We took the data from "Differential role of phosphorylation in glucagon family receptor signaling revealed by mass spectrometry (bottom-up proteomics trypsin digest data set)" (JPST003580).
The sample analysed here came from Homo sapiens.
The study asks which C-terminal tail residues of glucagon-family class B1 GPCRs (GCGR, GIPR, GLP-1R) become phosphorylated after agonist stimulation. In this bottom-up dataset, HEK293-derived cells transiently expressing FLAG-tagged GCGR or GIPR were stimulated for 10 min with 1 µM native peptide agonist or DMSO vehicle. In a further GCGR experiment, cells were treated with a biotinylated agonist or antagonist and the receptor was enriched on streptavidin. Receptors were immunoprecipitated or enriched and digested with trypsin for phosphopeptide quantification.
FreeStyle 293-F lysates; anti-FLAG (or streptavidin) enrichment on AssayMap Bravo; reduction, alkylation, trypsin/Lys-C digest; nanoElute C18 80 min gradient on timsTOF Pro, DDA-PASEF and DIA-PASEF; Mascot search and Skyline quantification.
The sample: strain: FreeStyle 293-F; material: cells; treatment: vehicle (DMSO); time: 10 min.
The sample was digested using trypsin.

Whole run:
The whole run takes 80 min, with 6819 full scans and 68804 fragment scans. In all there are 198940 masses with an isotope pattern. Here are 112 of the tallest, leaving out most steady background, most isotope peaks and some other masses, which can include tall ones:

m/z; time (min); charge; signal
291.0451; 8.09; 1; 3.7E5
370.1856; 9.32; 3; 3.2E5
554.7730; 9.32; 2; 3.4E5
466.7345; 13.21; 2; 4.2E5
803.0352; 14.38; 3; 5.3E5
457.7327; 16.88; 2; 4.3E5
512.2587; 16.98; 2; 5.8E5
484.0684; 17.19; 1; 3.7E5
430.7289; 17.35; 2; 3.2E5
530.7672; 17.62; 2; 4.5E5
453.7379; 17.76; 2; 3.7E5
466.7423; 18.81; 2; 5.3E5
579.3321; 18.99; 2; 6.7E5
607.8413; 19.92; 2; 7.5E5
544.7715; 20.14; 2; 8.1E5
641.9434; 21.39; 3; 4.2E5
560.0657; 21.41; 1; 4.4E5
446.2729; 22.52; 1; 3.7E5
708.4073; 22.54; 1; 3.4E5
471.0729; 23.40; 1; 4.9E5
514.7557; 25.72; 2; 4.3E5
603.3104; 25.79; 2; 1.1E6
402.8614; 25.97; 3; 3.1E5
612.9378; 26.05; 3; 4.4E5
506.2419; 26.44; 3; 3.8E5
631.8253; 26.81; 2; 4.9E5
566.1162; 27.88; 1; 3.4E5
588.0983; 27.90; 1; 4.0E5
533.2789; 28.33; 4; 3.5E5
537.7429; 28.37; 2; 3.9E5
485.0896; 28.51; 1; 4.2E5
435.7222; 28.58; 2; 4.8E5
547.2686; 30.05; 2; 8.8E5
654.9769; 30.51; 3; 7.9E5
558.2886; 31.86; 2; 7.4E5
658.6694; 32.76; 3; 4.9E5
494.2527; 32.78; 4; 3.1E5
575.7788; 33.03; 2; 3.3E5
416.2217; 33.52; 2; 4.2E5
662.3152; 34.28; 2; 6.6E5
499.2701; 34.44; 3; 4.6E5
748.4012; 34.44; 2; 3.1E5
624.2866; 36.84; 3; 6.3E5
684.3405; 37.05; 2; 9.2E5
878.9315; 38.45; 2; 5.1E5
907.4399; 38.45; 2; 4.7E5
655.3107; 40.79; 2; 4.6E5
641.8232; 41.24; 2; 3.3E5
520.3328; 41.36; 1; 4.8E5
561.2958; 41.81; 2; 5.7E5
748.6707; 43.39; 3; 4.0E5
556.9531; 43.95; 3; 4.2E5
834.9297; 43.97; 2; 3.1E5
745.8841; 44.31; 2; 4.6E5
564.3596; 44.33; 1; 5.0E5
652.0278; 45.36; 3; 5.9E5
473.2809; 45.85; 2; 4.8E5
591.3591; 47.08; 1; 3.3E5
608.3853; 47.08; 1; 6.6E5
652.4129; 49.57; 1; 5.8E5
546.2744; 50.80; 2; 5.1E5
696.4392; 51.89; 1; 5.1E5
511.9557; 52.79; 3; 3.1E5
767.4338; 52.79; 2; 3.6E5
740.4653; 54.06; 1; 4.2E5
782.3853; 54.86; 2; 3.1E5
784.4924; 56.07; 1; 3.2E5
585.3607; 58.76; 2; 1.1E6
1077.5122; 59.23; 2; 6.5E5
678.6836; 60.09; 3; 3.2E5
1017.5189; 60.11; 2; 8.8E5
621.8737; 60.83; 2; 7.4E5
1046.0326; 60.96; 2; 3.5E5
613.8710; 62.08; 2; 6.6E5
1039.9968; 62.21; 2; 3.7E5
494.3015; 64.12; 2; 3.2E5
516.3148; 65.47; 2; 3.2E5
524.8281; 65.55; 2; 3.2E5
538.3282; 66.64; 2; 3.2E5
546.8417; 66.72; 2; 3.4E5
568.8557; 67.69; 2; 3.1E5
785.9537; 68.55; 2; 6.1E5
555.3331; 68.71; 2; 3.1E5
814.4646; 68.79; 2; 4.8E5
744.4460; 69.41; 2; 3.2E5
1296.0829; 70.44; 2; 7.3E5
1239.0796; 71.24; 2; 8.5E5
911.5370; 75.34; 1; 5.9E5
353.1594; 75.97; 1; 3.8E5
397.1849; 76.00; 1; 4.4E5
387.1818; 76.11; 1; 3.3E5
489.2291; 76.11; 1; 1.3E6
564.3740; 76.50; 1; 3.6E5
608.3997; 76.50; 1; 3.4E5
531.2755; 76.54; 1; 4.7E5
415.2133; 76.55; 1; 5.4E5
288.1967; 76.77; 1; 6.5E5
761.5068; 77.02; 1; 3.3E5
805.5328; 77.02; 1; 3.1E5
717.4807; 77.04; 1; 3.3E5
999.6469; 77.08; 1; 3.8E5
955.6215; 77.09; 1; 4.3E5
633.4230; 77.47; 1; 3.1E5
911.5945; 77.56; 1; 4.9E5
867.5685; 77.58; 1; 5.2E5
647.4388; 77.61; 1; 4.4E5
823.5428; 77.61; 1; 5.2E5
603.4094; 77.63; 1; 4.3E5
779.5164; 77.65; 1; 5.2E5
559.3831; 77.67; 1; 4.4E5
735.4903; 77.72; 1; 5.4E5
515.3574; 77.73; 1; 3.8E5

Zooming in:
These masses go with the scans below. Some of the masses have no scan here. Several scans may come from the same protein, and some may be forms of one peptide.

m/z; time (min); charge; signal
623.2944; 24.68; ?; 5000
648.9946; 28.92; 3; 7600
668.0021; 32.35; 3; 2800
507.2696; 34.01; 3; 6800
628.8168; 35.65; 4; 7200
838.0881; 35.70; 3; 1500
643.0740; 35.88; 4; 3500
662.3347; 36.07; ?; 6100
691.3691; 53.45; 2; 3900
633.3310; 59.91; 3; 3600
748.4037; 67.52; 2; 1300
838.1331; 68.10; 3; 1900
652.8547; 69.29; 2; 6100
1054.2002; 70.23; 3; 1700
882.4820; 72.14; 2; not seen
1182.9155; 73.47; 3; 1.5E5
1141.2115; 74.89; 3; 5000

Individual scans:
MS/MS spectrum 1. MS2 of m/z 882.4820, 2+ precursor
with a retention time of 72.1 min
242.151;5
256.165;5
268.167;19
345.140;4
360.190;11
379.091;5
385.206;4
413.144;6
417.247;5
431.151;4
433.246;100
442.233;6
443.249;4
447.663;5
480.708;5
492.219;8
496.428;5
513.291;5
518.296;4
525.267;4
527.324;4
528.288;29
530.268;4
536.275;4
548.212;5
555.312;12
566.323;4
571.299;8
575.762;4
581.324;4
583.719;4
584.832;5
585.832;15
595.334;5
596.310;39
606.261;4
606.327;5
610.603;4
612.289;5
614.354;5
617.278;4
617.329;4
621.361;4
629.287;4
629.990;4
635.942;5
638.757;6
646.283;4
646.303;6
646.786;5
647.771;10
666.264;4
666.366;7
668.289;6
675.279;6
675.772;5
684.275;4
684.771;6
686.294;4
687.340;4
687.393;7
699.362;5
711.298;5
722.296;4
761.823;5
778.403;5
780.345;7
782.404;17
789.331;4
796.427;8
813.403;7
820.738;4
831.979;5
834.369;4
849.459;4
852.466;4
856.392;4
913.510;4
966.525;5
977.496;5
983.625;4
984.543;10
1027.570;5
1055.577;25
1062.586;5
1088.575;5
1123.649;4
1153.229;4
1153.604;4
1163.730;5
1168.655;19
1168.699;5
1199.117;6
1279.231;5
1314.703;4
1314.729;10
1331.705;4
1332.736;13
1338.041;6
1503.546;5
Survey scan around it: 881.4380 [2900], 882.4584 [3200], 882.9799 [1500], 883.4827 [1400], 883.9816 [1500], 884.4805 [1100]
Fragment ions:
433.246 → y4
596.310 → y5
242.151 → b3
555.312 → b6
699.362 → b8
913.510 → b10
984.543 → b11
1055.577 → b12
1168.655 → b13
1331.705 → b14
782.404 → b9-H2O
966.525 → b11-H2O
527.324 → a6
256.165 → AAL internal
268.167 → PVA internal
345.140 → EASG internal
Shortlist:
- VAALEASGTLAALYPVAF - 0.90
Source protein: MMS19 nucleotide excision repair protein homolog (MMS19, Q96T76)

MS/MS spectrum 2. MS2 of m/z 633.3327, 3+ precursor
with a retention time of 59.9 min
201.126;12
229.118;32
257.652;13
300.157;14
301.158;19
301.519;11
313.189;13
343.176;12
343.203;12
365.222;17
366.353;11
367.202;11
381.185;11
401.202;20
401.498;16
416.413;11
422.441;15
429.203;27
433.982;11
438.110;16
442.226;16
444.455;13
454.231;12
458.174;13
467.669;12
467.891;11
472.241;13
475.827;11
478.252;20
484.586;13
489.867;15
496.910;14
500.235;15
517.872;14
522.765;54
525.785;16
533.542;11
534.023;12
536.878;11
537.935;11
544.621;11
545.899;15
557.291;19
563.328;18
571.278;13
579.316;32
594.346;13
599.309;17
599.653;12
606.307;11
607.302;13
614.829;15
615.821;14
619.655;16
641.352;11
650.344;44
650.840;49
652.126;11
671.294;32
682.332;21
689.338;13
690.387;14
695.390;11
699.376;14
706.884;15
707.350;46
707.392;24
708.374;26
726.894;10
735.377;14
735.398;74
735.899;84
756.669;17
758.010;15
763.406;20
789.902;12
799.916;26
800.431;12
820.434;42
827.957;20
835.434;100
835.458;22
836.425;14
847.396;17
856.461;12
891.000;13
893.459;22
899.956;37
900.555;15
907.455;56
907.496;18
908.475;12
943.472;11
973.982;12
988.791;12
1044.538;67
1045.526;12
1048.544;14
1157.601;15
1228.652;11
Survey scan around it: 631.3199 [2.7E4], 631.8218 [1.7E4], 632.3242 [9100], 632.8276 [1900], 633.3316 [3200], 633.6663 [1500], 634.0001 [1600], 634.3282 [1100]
Fragment ions:
606.307 → y5
707.350 → y6
820.434 → y7
907.455 → y8
454.231 → y8(2+)
1044.538 → y9
522.765 → y9(2+)
1157.601 → y10
579.316 → y10(2+)
1228.652 → y11
614.829 → y11(2+)
650.344 → y12(2+)
706.884 → y13(2+)
735.398 → y14(2+)
799.916 → y15(2+)
835.434 → y16(2+)
557.291 → y16(3+)
899.956 → y17(2+)
229.118 → b2
300.157 → b3
429.203 → b4
599.309 → b6
689.338 → y6-H2O
641.352 → y12-H2O(2+)
726.894 → y14-NH3(2+)
201.126 → a2
401.202 → a4
313.189 → GLAA internal
650.840 → y12(2+) isotope
707.392 → y13(2+) isotope
735.899 → y14(2+) isotope
Shortlist:
- VEAEGLAALHSLTAC(+57.02)LSR - 0.99
Source protein: MMS19 nucleotide excision repair protein homolog (MMS19, Q96T76)

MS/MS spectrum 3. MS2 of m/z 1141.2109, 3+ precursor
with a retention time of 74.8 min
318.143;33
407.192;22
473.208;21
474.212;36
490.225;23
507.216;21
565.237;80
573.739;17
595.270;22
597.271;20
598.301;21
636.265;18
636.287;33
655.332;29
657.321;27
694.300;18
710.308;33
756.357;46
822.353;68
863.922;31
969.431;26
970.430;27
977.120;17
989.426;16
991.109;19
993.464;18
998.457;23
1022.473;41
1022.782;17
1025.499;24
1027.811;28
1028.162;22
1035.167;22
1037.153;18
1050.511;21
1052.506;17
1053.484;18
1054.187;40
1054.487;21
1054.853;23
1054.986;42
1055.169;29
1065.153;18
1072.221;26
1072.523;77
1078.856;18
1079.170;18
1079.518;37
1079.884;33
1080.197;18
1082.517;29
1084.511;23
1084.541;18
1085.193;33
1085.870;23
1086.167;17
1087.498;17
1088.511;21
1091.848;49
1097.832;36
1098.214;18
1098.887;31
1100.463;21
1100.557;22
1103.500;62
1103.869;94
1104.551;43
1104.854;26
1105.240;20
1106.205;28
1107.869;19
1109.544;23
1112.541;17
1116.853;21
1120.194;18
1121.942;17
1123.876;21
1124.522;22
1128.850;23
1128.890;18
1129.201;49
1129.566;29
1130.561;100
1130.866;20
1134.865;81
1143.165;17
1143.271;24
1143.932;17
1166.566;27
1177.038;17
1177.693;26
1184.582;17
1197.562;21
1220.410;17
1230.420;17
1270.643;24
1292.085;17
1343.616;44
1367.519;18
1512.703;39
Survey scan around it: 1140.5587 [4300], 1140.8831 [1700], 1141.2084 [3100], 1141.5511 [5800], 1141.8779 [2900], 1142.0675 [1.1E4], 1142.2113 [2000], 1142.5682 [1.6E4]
Fragment ions:
565.237 → y4
822.353 → y6
969.431 → y7
1343.616 → y10
756.357 → y12(2+)
998.457 → y17(2+)
407.192 → b4
595.270 → b6
1184.582 → b11
318.143 → b3-H2O
490.225 → b5-H2O
1053.484 → b10-H2O
1166.566 → b11-H2O
970.430 → y7 isotope
1054.487 → b10-H2O isotope
Shortlist:
- ATYATSDFTLLELNNAANPAFNLFWAGW(+31.99)DR - 0.35
Source protein: Protease 1 (P15636, Achromobacter lyticus), a common contaminant, if the peptide is right

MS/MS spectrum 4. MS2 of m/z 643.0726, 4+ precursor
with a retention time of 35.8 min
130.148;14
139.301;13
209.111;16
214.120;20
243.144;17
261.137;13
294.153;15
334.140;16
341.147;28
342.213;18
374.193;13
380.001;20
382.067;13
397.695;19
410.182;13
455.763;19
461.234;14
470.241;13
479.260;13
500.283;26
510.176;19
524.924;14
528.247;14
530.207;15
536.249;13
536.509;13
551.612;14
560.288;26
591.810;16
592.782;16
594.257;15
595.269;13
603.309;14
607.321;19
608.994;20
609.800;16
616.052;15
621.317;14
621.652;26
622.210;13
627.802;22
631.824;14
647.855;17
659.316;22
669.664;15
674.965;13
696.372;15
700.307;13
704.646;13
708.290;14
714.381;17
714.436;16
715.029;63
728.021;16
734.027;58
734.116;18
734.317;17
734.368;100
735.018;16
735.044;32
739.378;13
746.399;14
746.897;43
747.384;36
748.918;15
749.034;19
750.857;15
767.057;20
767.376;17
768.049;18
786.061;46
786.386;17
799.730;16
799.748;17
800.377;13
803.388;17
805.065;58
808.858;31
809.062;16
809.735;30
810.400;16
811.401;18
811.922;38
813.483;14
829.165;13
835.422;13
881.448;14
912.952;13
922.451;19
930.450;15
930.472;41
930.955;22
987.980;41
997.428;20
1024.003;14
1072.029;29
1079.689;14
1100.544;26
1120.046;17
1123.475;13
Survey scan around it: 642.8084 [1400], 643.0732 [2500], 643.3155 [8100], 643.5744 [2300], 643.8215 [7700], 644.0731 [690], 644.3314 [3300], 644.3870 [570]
Fragment ions:
603.309 → y5
746.897 → y13(2+)
930.472 → y16(2+)
987.980 → y17(2+)
1072.029 → y19(2+)
715.029 → y19(3+)
1100.544 → y20(2+)
734.027 → y20(3+)
767.057 → y21(3+)
786.061 → y22(3+)
805.065 → y23(3+)
214.120 → b2
811.401 → b9
835.422 → b16(2+)
930.450 → b10-H2O
243.144 → a3
341.147 → GPAD internal
734.368 → y20(3+) isotope
Shortlist:
- (+57.02)-VGGVGPADTHEPLRPEAEPGELER - 0.25
Source protein: Myosin phosphatase Rho-interacting protein (MPRIP, Q6WCQ1), if the peptide is right

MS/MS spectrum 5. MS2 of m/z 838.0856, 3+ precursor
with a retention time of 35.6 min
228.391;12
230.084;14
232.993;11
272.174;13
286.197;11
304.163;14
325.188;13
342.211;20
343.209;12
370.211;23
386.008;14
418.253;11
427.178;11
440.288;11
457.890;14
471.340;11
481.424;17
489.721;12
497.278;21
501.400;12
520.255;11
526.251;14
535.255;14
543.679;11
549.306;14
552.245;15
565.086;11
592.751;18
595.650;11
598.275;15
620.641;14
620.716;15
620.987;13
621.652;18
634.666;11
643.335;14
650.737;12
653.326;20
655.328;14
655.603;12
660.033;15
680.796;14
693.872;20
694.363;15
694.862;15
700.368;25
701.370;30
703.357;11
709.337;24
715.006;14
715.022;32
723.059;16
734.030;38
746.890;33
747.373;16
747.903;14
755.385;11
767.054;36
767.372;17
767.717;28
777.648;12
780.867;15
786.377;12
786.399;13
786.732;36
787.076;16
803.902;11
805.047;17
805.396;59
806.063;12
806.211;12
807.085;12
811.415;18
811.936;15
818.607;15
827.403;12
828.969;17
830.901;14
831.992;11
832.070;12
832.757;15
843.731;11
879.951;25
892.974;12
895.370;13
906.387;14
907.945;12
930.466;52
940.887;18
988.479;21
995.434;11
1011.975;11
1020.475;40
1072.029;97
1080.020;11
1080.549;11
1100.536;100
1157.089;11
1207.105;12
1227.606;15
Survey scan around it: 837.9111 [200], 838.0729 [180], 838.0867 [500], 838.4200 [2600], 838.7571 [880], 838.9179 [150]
Fragment ions:
304.163 → y2
700.368 → y6
746.890 → y13(2+)
811.415 → y14(2+)
879.951 → y15(2+)
930.466 → y16(2+)
1072.029 → y19(2+)
1100.536 → y20(2+)
767.054 → y21(3+)
1207.105 → y23(2+)
370.211 → b5
653.326 → b8
1020.475 → b11
693.872 → b14(2+)
832.070 → prec-H2O(3+)
325.188 → VGPA internal
526.251 → PGELE internal
Shortlist:
- VGGVGPADTHEPLRPEAEPGELER - 0.90
Source protein: Myosin phosphatase Rho-interacting protein (MPRIP, Q6WCQ1)

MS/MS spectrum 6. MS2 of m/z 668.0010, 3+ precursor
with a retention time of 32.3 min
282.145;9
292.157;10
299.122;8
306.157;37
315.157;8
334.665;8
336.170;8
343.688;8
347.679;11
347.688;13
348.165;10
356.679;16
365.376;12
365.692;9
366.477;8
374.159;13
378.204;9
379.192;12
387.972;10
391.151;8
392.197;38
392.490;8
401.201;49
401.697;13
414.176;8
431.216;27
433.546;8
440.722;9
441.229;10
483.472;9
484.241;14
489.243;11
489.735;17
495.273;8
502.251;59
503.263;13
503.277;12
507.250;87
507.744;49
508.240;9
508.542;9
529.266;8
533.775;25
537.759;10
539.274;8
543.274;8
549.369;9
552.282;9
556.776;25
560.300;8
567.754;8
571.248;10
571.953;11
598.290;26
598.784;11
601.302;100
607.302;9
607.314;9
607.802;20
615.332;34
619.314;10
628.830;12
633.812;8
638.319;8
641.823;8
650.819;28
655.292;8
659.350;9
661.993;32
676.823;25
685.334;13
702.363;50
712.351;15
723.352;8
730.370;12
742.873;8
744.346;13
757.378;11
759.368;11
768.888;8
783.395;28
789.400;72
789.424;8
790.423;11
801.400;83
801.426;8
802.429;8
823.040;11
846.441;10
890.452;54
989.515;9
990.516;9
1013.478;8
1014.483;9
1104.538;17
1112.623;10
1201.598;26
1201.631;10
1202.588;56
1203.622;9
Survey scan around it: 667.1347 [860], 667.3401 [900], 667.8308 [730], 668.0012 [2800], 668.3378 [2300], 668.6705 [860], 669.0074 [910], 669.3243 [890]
Fragment ions:
502.251 → y4
615.332 → y5
702.363 → y6
789.400 → y7
890.452 → y8
989.515 → y9
1104.538 → y10
1201.598 → y11
601.302 → y11(2+)
431.216 → b3
315.157 → b5(2+)
730.370 → b6
365.692 → b6(2+)
801.400 → b7
401.201 → b7(2+)
1013.478 → b9
507.250 → b9(2+)
556.776 → b10(2+)
607.302 → b11(2+)
650.819 → b12(2+)
484.241 → y4-H2O
685.334 → y6-NH3
306.157 → b5-H2O(2+)
712.351 → b6-H2O
356.679 → b6-H2O(2+)
783.395 → b7-H2O
392.197 → b7-H2O(2+)
440.722 → b8-H2O(2+)
598.290 → b11-H2O(2+)
641.823 → b12-H2O(2+)
661.993 → prec-H2O(3+)
990.516 → y9 isotope
1014.483 → b9 isotope
Shortlist:
- HVH(+57.02)PTTAPDVTSSLPEEK - 0.25
- (+57.02)-HVHPTTAPDVTSSLPEEK - 0.25
- H(+57.02)VHPTTAPDVTSSLPEEK - 0.20
Localization is not certain.
Source protein: Myosin phosphatase Rho-interacting protein (MPRIP, Q6WCQ1), if the peptide is right

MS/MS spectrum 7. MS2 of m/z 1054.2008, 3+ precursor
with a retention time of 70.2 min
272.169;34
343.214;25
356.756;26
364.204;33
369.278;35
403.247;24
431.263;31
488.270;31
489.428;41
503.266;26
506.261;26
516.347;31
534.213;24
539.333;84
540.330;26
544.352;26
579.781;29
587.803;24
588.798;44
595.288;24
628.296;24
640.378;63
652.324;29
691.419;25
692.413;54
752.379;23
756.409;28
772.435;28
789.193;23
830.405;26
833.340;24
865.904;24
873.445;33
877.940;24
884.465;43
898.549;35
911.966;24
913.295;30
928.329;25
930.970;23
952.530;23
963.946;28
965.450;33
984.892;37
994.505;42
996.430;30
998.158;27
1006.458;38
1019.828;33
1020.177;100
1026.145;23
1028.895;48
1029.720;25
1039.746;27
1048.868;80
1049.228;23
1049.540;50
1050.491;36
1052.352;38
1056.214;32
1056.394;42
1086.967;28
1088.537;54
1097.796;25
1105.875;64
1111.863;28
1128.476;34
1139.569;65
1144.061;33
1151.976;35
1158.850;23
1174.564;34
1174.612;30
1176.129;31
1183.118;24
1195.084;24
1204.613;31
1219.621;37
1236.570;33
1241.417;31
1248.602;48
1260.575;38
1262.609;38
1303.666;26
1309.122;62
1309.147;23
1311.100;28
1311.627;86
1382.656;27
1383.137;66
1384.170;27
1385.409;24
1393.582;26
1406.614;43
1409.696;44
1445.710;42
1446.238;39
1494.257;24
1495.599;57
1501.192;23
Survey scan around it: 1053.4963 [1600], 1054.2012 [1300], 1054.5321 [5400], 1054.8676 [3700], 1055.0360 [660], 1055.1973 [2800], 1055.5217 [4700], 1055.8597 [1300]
Fragment ions:
272.169 → y2
343.214 → y3
539.333 → y5
640.378 → y6
506.261 → y9(2+)
1174.564 → y10
587.803 → y10(2+)
1309.122 → y21(2+)
1382.656 → y22(2+)
544.352 → b5
691.419 → b6
1139.569 → b18(2+)
1311.627 → b21(2+)
1409.696 → b23(2+)
994.505 → y9-NH3
1195.084 → b19-NH3(2+)
Shortlist:
- LGLLFFPYLHQDWEVQYQQDTPVAPR - 0.90
Source protein: Protein YIF1B (YIF1B, Q5BJH7)

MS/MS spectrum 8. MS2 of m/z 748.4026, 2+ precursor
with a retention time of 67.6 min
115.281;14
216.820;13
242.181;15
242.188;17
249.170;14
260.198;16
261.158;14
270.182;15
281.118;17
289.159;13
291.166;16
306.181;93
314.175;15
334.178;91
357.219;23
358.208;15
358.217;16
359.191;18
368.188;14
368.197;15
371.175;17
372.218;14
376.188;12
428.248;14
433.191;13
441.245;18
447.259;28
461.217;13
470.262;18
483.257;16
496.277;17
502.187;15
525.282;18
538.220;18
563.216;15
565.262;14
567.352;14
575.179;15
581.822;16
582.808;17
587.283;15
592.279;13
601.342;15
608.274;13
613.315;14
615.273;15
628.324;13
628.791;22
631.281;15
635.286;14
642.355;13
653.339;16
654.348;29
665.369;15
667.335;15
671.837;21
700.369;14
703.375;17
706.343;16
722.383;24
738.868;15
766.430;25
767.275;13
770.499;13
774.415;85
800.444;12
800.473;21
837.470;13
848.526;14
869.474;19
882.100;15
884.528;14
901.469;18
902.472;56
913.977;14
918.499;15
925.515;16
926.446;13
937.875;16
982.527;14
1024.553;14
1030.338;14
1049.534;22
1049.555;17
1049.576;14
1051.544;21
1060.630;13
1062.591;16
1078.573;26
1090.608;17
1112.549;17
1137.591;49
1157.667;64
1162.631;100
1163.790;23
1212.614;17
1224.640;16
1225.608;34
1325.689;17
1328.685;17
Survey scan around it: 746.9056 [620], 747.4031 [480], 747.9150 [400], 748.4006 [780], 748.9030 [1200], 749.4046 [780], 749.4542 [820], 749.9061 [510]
Fragment ions:
260.198 → y2
703.375 → y5
774.415 → y6
902.472 → y7
1049.534 → y8
525.282 → y8(2+)
1162.631 → y9
581.822 → y9(2+)
1325.689 → y10
334.178 → b2
447.259 → b3
722.383 → b5
242.188 → y2-H2O
654.348 → y10-H2O(2+)
306.181 → a2
Shortlist:
- (+57.02)-LYLFQAQEWLK - 0.80
Source protein: Integral membrane protein GPR180 (GPR180, Q86V85), if the peptide is right

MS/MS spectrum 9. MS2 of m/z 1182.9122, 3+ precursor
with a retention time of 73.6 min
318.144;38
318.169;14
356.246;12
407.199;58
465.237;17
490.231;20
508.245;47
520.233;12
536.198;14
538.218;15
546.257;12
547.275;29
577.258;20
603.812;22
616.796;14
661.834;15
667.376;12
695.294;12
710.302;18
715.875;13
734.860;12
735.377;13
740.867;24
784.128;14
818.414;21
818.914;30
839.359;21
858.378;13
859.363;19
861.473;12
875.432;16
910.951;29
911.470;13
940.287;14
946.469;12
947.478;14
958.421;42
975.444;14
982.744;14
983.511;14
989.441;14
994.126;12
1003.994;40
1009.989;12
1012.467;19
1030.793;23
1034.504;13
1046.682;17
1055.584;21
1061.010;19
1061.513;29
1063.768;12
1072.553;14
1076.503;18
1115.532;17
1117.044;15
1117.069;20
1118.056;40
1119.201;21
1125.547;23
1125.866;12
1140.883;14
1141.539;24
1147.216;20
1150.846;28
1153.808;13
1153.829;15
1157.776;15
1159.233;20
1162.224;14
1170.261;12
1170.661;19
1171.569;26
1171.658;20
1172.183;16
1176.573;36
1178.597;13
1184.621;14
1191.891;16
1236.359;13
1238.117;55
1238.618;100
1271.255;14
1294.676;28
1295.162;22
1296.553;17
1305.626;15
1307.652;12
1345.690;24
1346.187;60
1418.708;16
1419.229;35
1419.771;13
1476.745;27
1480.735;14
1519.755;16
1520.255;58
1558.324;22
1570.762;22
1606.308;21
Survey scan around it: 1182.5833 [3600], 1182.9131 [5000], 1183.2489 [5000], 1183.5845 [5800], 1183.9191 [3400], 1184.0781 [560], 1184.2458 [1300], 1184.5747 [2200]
Fragment ions:
946.469 → y7
547.275 → y8(2+)
603.812 → y9(2+)
818.414 → y13(2+)
875.432 → y14(2+)
910.951 → y15(2+)
1003.994 → y17(2+)
1061.010 → y18(2+)
1238.618 → y21(2+)
1295.162 → y22(2+)
1345.690 → y23(2+)
1419.229 → y24(2+)
1476.745 → y25(2+)
1520.255 → y26(2+)
1570.762 → y27(2+)
1606.308 → y28(2+)
1125.547 → y29(3+)
1159.233 → y30(3+)
407.199 → b4
508.245 → b5
710.302 → b7
958.421 → b9
1076.503 → y8-NH3
318.144 → b3-H2O
490.231 → b5-H2O
577.258 → b6-H2O
839.359 → b8-H2O
818.914 → y13(2+) isotope
947.478 → y7 isotope
1061.513 → y18(2+) isotope
1346.187 → y23(2+) isotope
Shortlist:
- ATYATSDFTLLELNN(+0.98)AANPAFNLFWAGWDRR - 0.60
- ATYATSDFTLLELNNAANPAFN(+0.98)LFWAGWDRR - 0.20
- ATYATSDFTLLELN(+0.98)NAANPAFNLFWAGWDRR - 0.10
Localization is not certain.
Source protein: Protease 1 (P15636, Achromobacter lyticus), a common contaminant

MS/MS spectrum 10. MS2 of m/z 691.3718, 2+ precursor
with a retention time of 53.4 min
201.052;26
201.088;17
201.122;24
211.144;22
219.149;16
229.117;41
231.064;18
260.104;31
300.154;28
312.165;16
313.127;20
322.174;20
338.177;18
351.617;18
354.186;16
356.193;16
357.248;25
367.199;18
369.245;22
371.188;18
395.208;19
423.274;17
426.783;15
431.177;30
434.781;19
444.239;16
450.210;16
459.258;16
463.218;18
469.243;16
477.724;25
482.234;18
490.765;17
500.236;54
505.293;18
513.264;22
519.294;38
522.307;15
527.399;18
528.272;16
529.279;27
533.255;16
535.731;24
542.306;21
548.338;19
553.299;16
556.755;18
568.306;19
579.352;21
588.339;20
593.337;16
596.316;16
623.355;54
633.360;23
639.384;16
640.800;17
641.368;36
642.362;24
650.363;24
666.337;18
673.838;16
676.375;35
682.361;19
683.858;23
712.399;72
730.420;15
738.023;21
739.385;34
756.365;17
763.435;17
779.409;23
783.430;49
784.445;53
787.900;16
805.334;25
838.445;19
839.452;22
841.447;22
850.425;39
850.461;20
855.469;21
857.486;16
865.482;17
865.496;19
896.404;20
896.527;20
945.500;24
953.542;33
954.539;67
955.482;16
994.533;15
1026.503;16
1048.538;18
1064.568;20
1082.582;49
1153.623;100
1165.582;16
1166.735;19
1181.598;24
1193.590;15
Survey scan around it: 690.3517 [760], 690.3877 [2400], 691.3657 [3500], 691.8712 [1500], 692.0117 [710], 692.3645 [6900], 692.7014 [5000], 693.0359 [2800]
Against scan 2, this peptide measures about 516.25 Da lighter. Shared peaks include that scan's b2 and b3. Shifted by that mass: scan 2's y10 to 641.368 (y6 here), y11 to 712.399 (y7 here).
Fragment ions:
528.272 → y5
641.368 → y6
712.399 → y7
783.430 → y8
896.527 → y9
953.542 → y10
1082.582 → y11
1153.623 → y12
229.117 → b2
300.154 → b3
596.316 → b12(2+)
623.355 → y6-H2O
1064.568 → y11-H2O
568.306 → y12-H2O(2+)
201.122 → a2
682.361 → prec-H2O(2+)
Shortlist:
- VEAEGLAALHSLTA - 0.99
Source protein: MMS19 nucleotide excision repair protein homolog (MMS19, Q96T76)

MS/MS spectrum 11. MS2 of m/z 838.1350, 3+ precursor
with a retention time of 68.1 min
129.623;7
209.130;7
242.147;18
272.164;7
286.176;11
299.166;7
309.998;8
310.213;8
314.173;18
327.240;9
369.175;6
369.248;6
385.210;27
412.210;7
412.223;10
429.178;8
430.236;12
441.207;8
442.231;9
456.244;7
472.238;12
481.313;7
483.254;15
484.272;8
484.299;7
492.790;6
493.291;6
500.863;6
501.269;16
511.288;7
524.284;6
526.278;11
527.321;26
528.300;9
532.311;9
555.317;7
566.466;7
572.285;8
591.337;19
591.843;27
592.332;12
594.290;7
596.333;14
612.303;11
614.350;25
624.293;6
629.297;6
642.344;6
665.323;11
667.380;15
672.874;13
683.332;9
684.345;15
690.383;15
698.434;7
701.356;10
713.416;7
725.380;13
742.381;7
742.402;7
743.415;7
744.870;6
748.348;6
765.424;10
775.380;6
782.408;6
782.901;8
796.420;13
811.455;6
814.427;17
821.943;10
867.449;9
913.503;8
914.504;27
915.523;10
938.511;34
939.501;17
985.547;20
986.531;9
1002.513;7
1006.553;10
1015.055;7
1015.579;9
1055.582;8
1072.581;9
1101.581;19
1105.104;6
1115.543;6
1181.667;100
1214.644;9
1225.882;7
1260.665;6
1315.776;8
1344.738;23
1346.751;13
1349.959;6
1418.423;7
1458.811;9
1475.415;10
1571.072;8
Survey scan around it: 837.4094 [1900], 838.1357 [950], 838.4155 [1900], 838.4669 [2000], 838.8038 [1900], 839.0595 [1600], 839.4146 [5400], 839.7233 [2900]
Compared with scan 1, this peptide measures about 748.43 Da heavier. The peaks in common include scan 1's b3, b6, b10 and b12. Shifted by that mass: that scan's y4 to 1181.667 (y11 here), y5 to 1344.738 (y12 here).
Fragment ions:
914.504 → y8
985.547 → y9
1181.667 → y11
591.337 → y11(2+)
1344.738 → y12
672.874 → y12(2+)
1015.055 → y20(2+)
242.147 → b3
484.272 → b5
555.317 → b6
642.344 → b7
913.503 → b10
1055.582 → b12
1006.553 → y20-NH3(2+)
782.408 → b9-H2O
527.321 → a6
614.350 → a7
286.176 → TLA internal
310.213 → LVP internal
314.173 → ALE internal
369.248 → LAAL internal
385.210 → AALE internal
Shortlist:
- VAALEASGTLAALYPVAFSSHLVPK - 0.90
Source protein: MMS19 nucleotide excision repair protein homolog (MMS19, Q96T76)

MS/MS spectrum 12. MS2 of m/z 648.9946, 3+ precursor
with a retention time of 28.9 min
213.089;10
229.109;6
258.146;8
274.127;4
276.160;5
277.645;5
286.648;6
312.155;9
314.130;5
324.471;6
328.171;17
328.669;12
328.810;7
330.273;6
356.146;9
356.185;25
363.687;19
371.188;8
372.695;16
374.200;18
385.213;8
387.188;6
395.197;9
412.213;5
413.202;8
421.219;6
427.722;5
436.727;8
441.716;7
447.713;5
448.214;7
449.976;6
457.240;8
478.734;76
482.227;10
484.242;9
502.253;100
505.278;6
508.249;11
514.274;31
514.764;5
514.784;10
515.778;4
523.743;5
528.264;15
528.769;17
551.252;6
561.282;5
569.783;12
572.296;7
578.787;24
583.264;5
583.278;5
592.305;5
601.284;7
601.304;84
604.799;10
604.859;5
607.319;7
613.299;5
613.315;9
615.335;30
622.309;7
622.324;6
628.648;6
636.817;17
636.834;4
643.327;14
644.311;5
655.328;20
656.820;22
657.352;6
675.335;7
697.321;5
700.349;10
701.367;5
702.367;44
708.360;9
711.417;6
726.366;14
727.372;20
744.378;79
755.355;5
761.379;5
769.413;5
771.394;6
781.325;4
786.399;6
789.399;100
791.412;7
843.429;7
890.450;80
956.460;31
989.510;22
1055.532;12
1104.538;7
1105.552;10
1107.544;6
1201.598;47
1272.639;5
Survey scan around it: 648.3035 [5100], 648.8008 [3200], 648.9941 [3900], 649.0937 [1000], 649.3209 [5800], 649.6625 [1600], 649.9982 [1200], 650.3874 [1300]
Fragment ions:
276.160 → y2
502.253 → y4
615.335 → y5
702.367 → y6
789.399 → y7
395.197 → y7(2+)
890.450 → y8
989.510 → y9
1104.538 → y10
1201.598 → y11
601.304 → y11(2+)
1272.639 → y12
636.817 → y12(2+)
786.399 → y15(2+)
374.200 → b3
572.296 → b5
286.648 → b5(2+)
744.378 → b7
372.695 → b7(2+)
421.219 → b8(2+)
956.460 → b9
478.734 → b9(2+)
1055.532 → b10
528.264 → b10(2+)
578.787 → b11(2+)
622.309 → b12(2+)
258.146 → y2-H2O
387.188 → y3-H2O
484.242 → y4-H2O
771.394 → y7-H2O
436.727 → y8-H2O(2+)
592.305 → y11-H2O(2+)
356.185 → b3-H2O
277.645 → b5-H2O(2+)
655.328 → b6-H2O
328.171 → b6-H2O(2+)
726.366 → b7-H2O
363.687 → b7-H2O(2+)
412.213 → b8-H2O(2+)
569.783 → b11-H2O(2+)
613.299 → b12-H2O(2+)
656.820 → b13-H2O(2+)
643.327 → prec-NH3(3+)
213.089 → PD internal
312.155 → PDV internal
356.146 → PEE internal
413.202 → PDVT internal
528.769 → b10(2+) isotope
Shortlist:
- HVHPTTAPDVTSSLPEEK - 0.99
Source protein: Myosin phosphatase Rho-interacting protein (MPRIP, Q6WCQ1)

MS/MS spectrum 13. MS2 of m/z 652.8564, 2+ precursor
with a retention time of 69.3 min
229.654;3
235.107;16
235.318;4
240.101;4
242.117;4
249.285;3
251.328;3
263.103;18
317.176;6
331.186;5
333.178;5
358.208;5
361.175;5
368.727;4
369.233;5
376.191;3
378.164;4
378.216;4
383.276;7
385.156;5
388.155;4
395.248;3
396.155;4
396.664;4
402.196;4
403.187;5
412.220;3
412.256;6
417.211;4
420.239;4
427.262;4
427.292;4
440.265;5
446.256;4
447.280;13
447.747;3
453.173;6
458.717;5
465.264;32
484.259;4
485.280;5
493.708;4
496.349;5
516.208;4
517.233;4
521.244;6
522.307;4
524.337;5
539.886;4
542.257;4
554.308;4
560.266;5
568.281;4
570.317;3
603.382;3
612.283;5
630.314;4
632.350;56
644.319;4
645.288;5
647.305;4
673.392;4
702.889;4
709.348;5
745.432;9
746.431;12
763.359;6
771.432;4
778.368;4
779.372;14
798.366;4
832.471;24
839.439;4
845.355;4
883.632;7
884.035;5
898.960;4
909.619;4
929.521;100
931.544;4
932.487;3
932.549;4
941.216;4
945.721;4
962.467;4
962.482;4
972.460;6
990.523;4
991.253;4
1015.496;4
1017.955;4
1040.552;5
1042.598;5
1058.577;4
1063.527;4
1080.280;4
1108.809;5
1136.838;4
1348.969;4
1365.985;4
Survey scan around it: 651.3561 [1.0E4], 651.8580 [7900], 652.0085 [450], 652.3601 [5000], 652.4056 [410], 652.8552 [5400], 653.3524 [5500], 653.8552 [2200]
Fragment ions:
632.350 → y5
745.432 → y6
832.471 → y7
929.521 → y8
465.264 → y8(2+)
1042.598 → y9
263.103 → b2
376.191 → b3
560.266 → b5
358.208 → y3-NH3
542.257 → b5-H2O
235.107 → a2
484.259 → PSLW internal
Shortlist:
- DFLPSLWASIR - 0.99
Source protein: MMS19 nucleotide excision repair protein homolog (MMS19, Q96T76)

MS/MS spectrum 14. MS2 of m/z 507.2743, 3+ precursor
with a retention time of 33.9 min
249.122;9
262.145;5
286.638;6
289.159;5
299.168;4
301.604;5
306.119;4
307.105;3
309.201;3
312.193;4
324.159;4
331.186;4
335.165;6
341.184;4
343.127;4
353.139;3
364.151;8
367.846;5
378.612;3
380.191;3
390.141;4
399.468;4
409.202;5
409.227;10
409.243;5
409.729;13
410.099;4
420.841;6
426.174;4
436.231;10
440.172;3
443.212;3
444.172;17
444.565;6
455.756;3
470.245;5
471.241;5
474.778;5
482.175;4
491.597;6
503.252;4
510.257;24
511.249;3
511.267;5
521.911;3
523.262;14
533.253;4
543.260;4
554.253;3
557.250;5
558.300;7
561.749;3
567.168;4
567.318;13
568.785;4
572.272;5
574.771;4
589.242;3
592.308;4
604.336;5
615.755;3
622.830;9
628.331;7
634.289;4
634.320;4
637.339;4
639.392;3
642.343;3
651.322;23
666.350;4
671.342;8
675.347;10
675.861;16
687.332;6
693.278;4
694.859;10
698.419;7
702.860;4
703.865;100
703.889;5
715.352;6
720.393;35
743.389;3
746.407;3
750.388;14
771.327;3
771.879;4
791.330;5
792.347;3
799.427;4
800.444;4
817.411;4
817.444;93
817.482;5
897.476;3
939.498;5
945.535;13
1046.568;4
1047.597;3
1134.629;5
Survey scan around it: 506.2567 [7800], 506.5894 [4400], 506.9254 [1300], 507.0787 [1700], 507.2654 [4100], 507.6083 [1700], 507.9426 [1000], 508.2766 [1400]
Fragment ions:
409.202 → y3
510.257 → y4
720.393 → y6
817.444 → y7
409.227 → y7(2+)
945.535 → y8
1046.568 → y9
567.318 → y10(2+)
675.347 → y12(2+)
703.865 → y13(2+)
897.476 → b9
799.427 → y7-H2O
558.300 → y10-H2O(2+)
622.830 → y11-H2O(2+)
666.350 → y12-H2O(2+)
694.859 → y13-H2O(2+)
557.250 → b6-H2O
249.122 → TF internal
312.193 → PIT internal
364.151 → TFD internal
409.243 → PPIT internal
671.342 → PPITFD internal
Shortlist:
- IGSESTKPPITFDK - 0.99
Source protein: Protein MON2 homolog (MON2, Q7Z3U7)

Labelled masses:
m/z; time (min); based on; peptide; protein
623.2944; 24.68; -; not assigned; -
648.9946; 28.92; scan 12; HVHPTTAPDVTSSLPEEK; MPRIP
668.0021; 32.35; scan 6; HVH(+57.02)PTTAPDVTSSLPEEK (only a guess); MPRIP, if the peptide is right
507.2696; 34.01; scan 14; IGSESTKPPITFDK; MON2
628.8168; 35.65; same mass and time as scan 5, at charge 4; VGGVGPADTHEPLRPEAEPGELER; MPRIP
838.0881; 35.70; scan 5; VGGVGPADTHEPLRPEAEPGELER; MPRIP
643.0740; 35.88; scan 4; (+57.02)-VGGVGPADTHEPLRPEAEPGELER (only a guess); MPRIP, if the peptide is right
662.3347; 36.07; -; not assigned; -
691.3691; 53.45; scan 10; VEAEGLAALHSLTA; MMS19
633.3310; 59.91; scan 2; VEAEGLAALHSLTAC(+57.02)LSR; MMS19
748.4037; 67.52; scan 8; (+57.02)-LYLFQAQEWLK (uncertain); GPR180, if the peptide is right
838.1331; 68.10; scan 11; VAALEASGTLAALYPVAFSSHLVPK; MMS19
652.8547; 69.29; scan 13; DFLPSLWASIR; MMS19
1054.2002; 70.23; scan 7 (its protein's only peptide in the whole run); LGLLFFPYLHQDWEVQYQQDTPVAPR; YIF1B (rests on one peptide)
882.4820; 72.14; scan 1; VAALEASGTLAALYPVAF; MMS19
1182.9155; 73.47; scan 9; ATYATSDFTLLELNN(+0.98)AANPAFNLFWAGWDRR (site uncertain); Protease 1 (P15636) of Achromobacter lyticus, a contaminant
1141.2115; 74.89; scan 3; ATYATSDFTLLELNNAANPAFNLFWAGW(+31.99)DR (only a guess); Protease 1 (P15636) of Achromobacter lyticus, a contaminant, if the peptide is right

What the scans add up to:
- Scans 1, 2, 10, 11 and 13: 5 peptides of MMS19 nucleotide excision repair protein homolog (MMS19, Q96T76). These scans cover residues 296-306, 317-334 and 504-528 of its 1030 residues.
- Scans 5 and 12: 2 peptides of Myosin phosphatase Rho-interacting protein (MPRIP, Q6WCQ1). These scans cover residues 481-498 and 560-583 of its 1025 residues. Scans 4 and 6 may belong here too.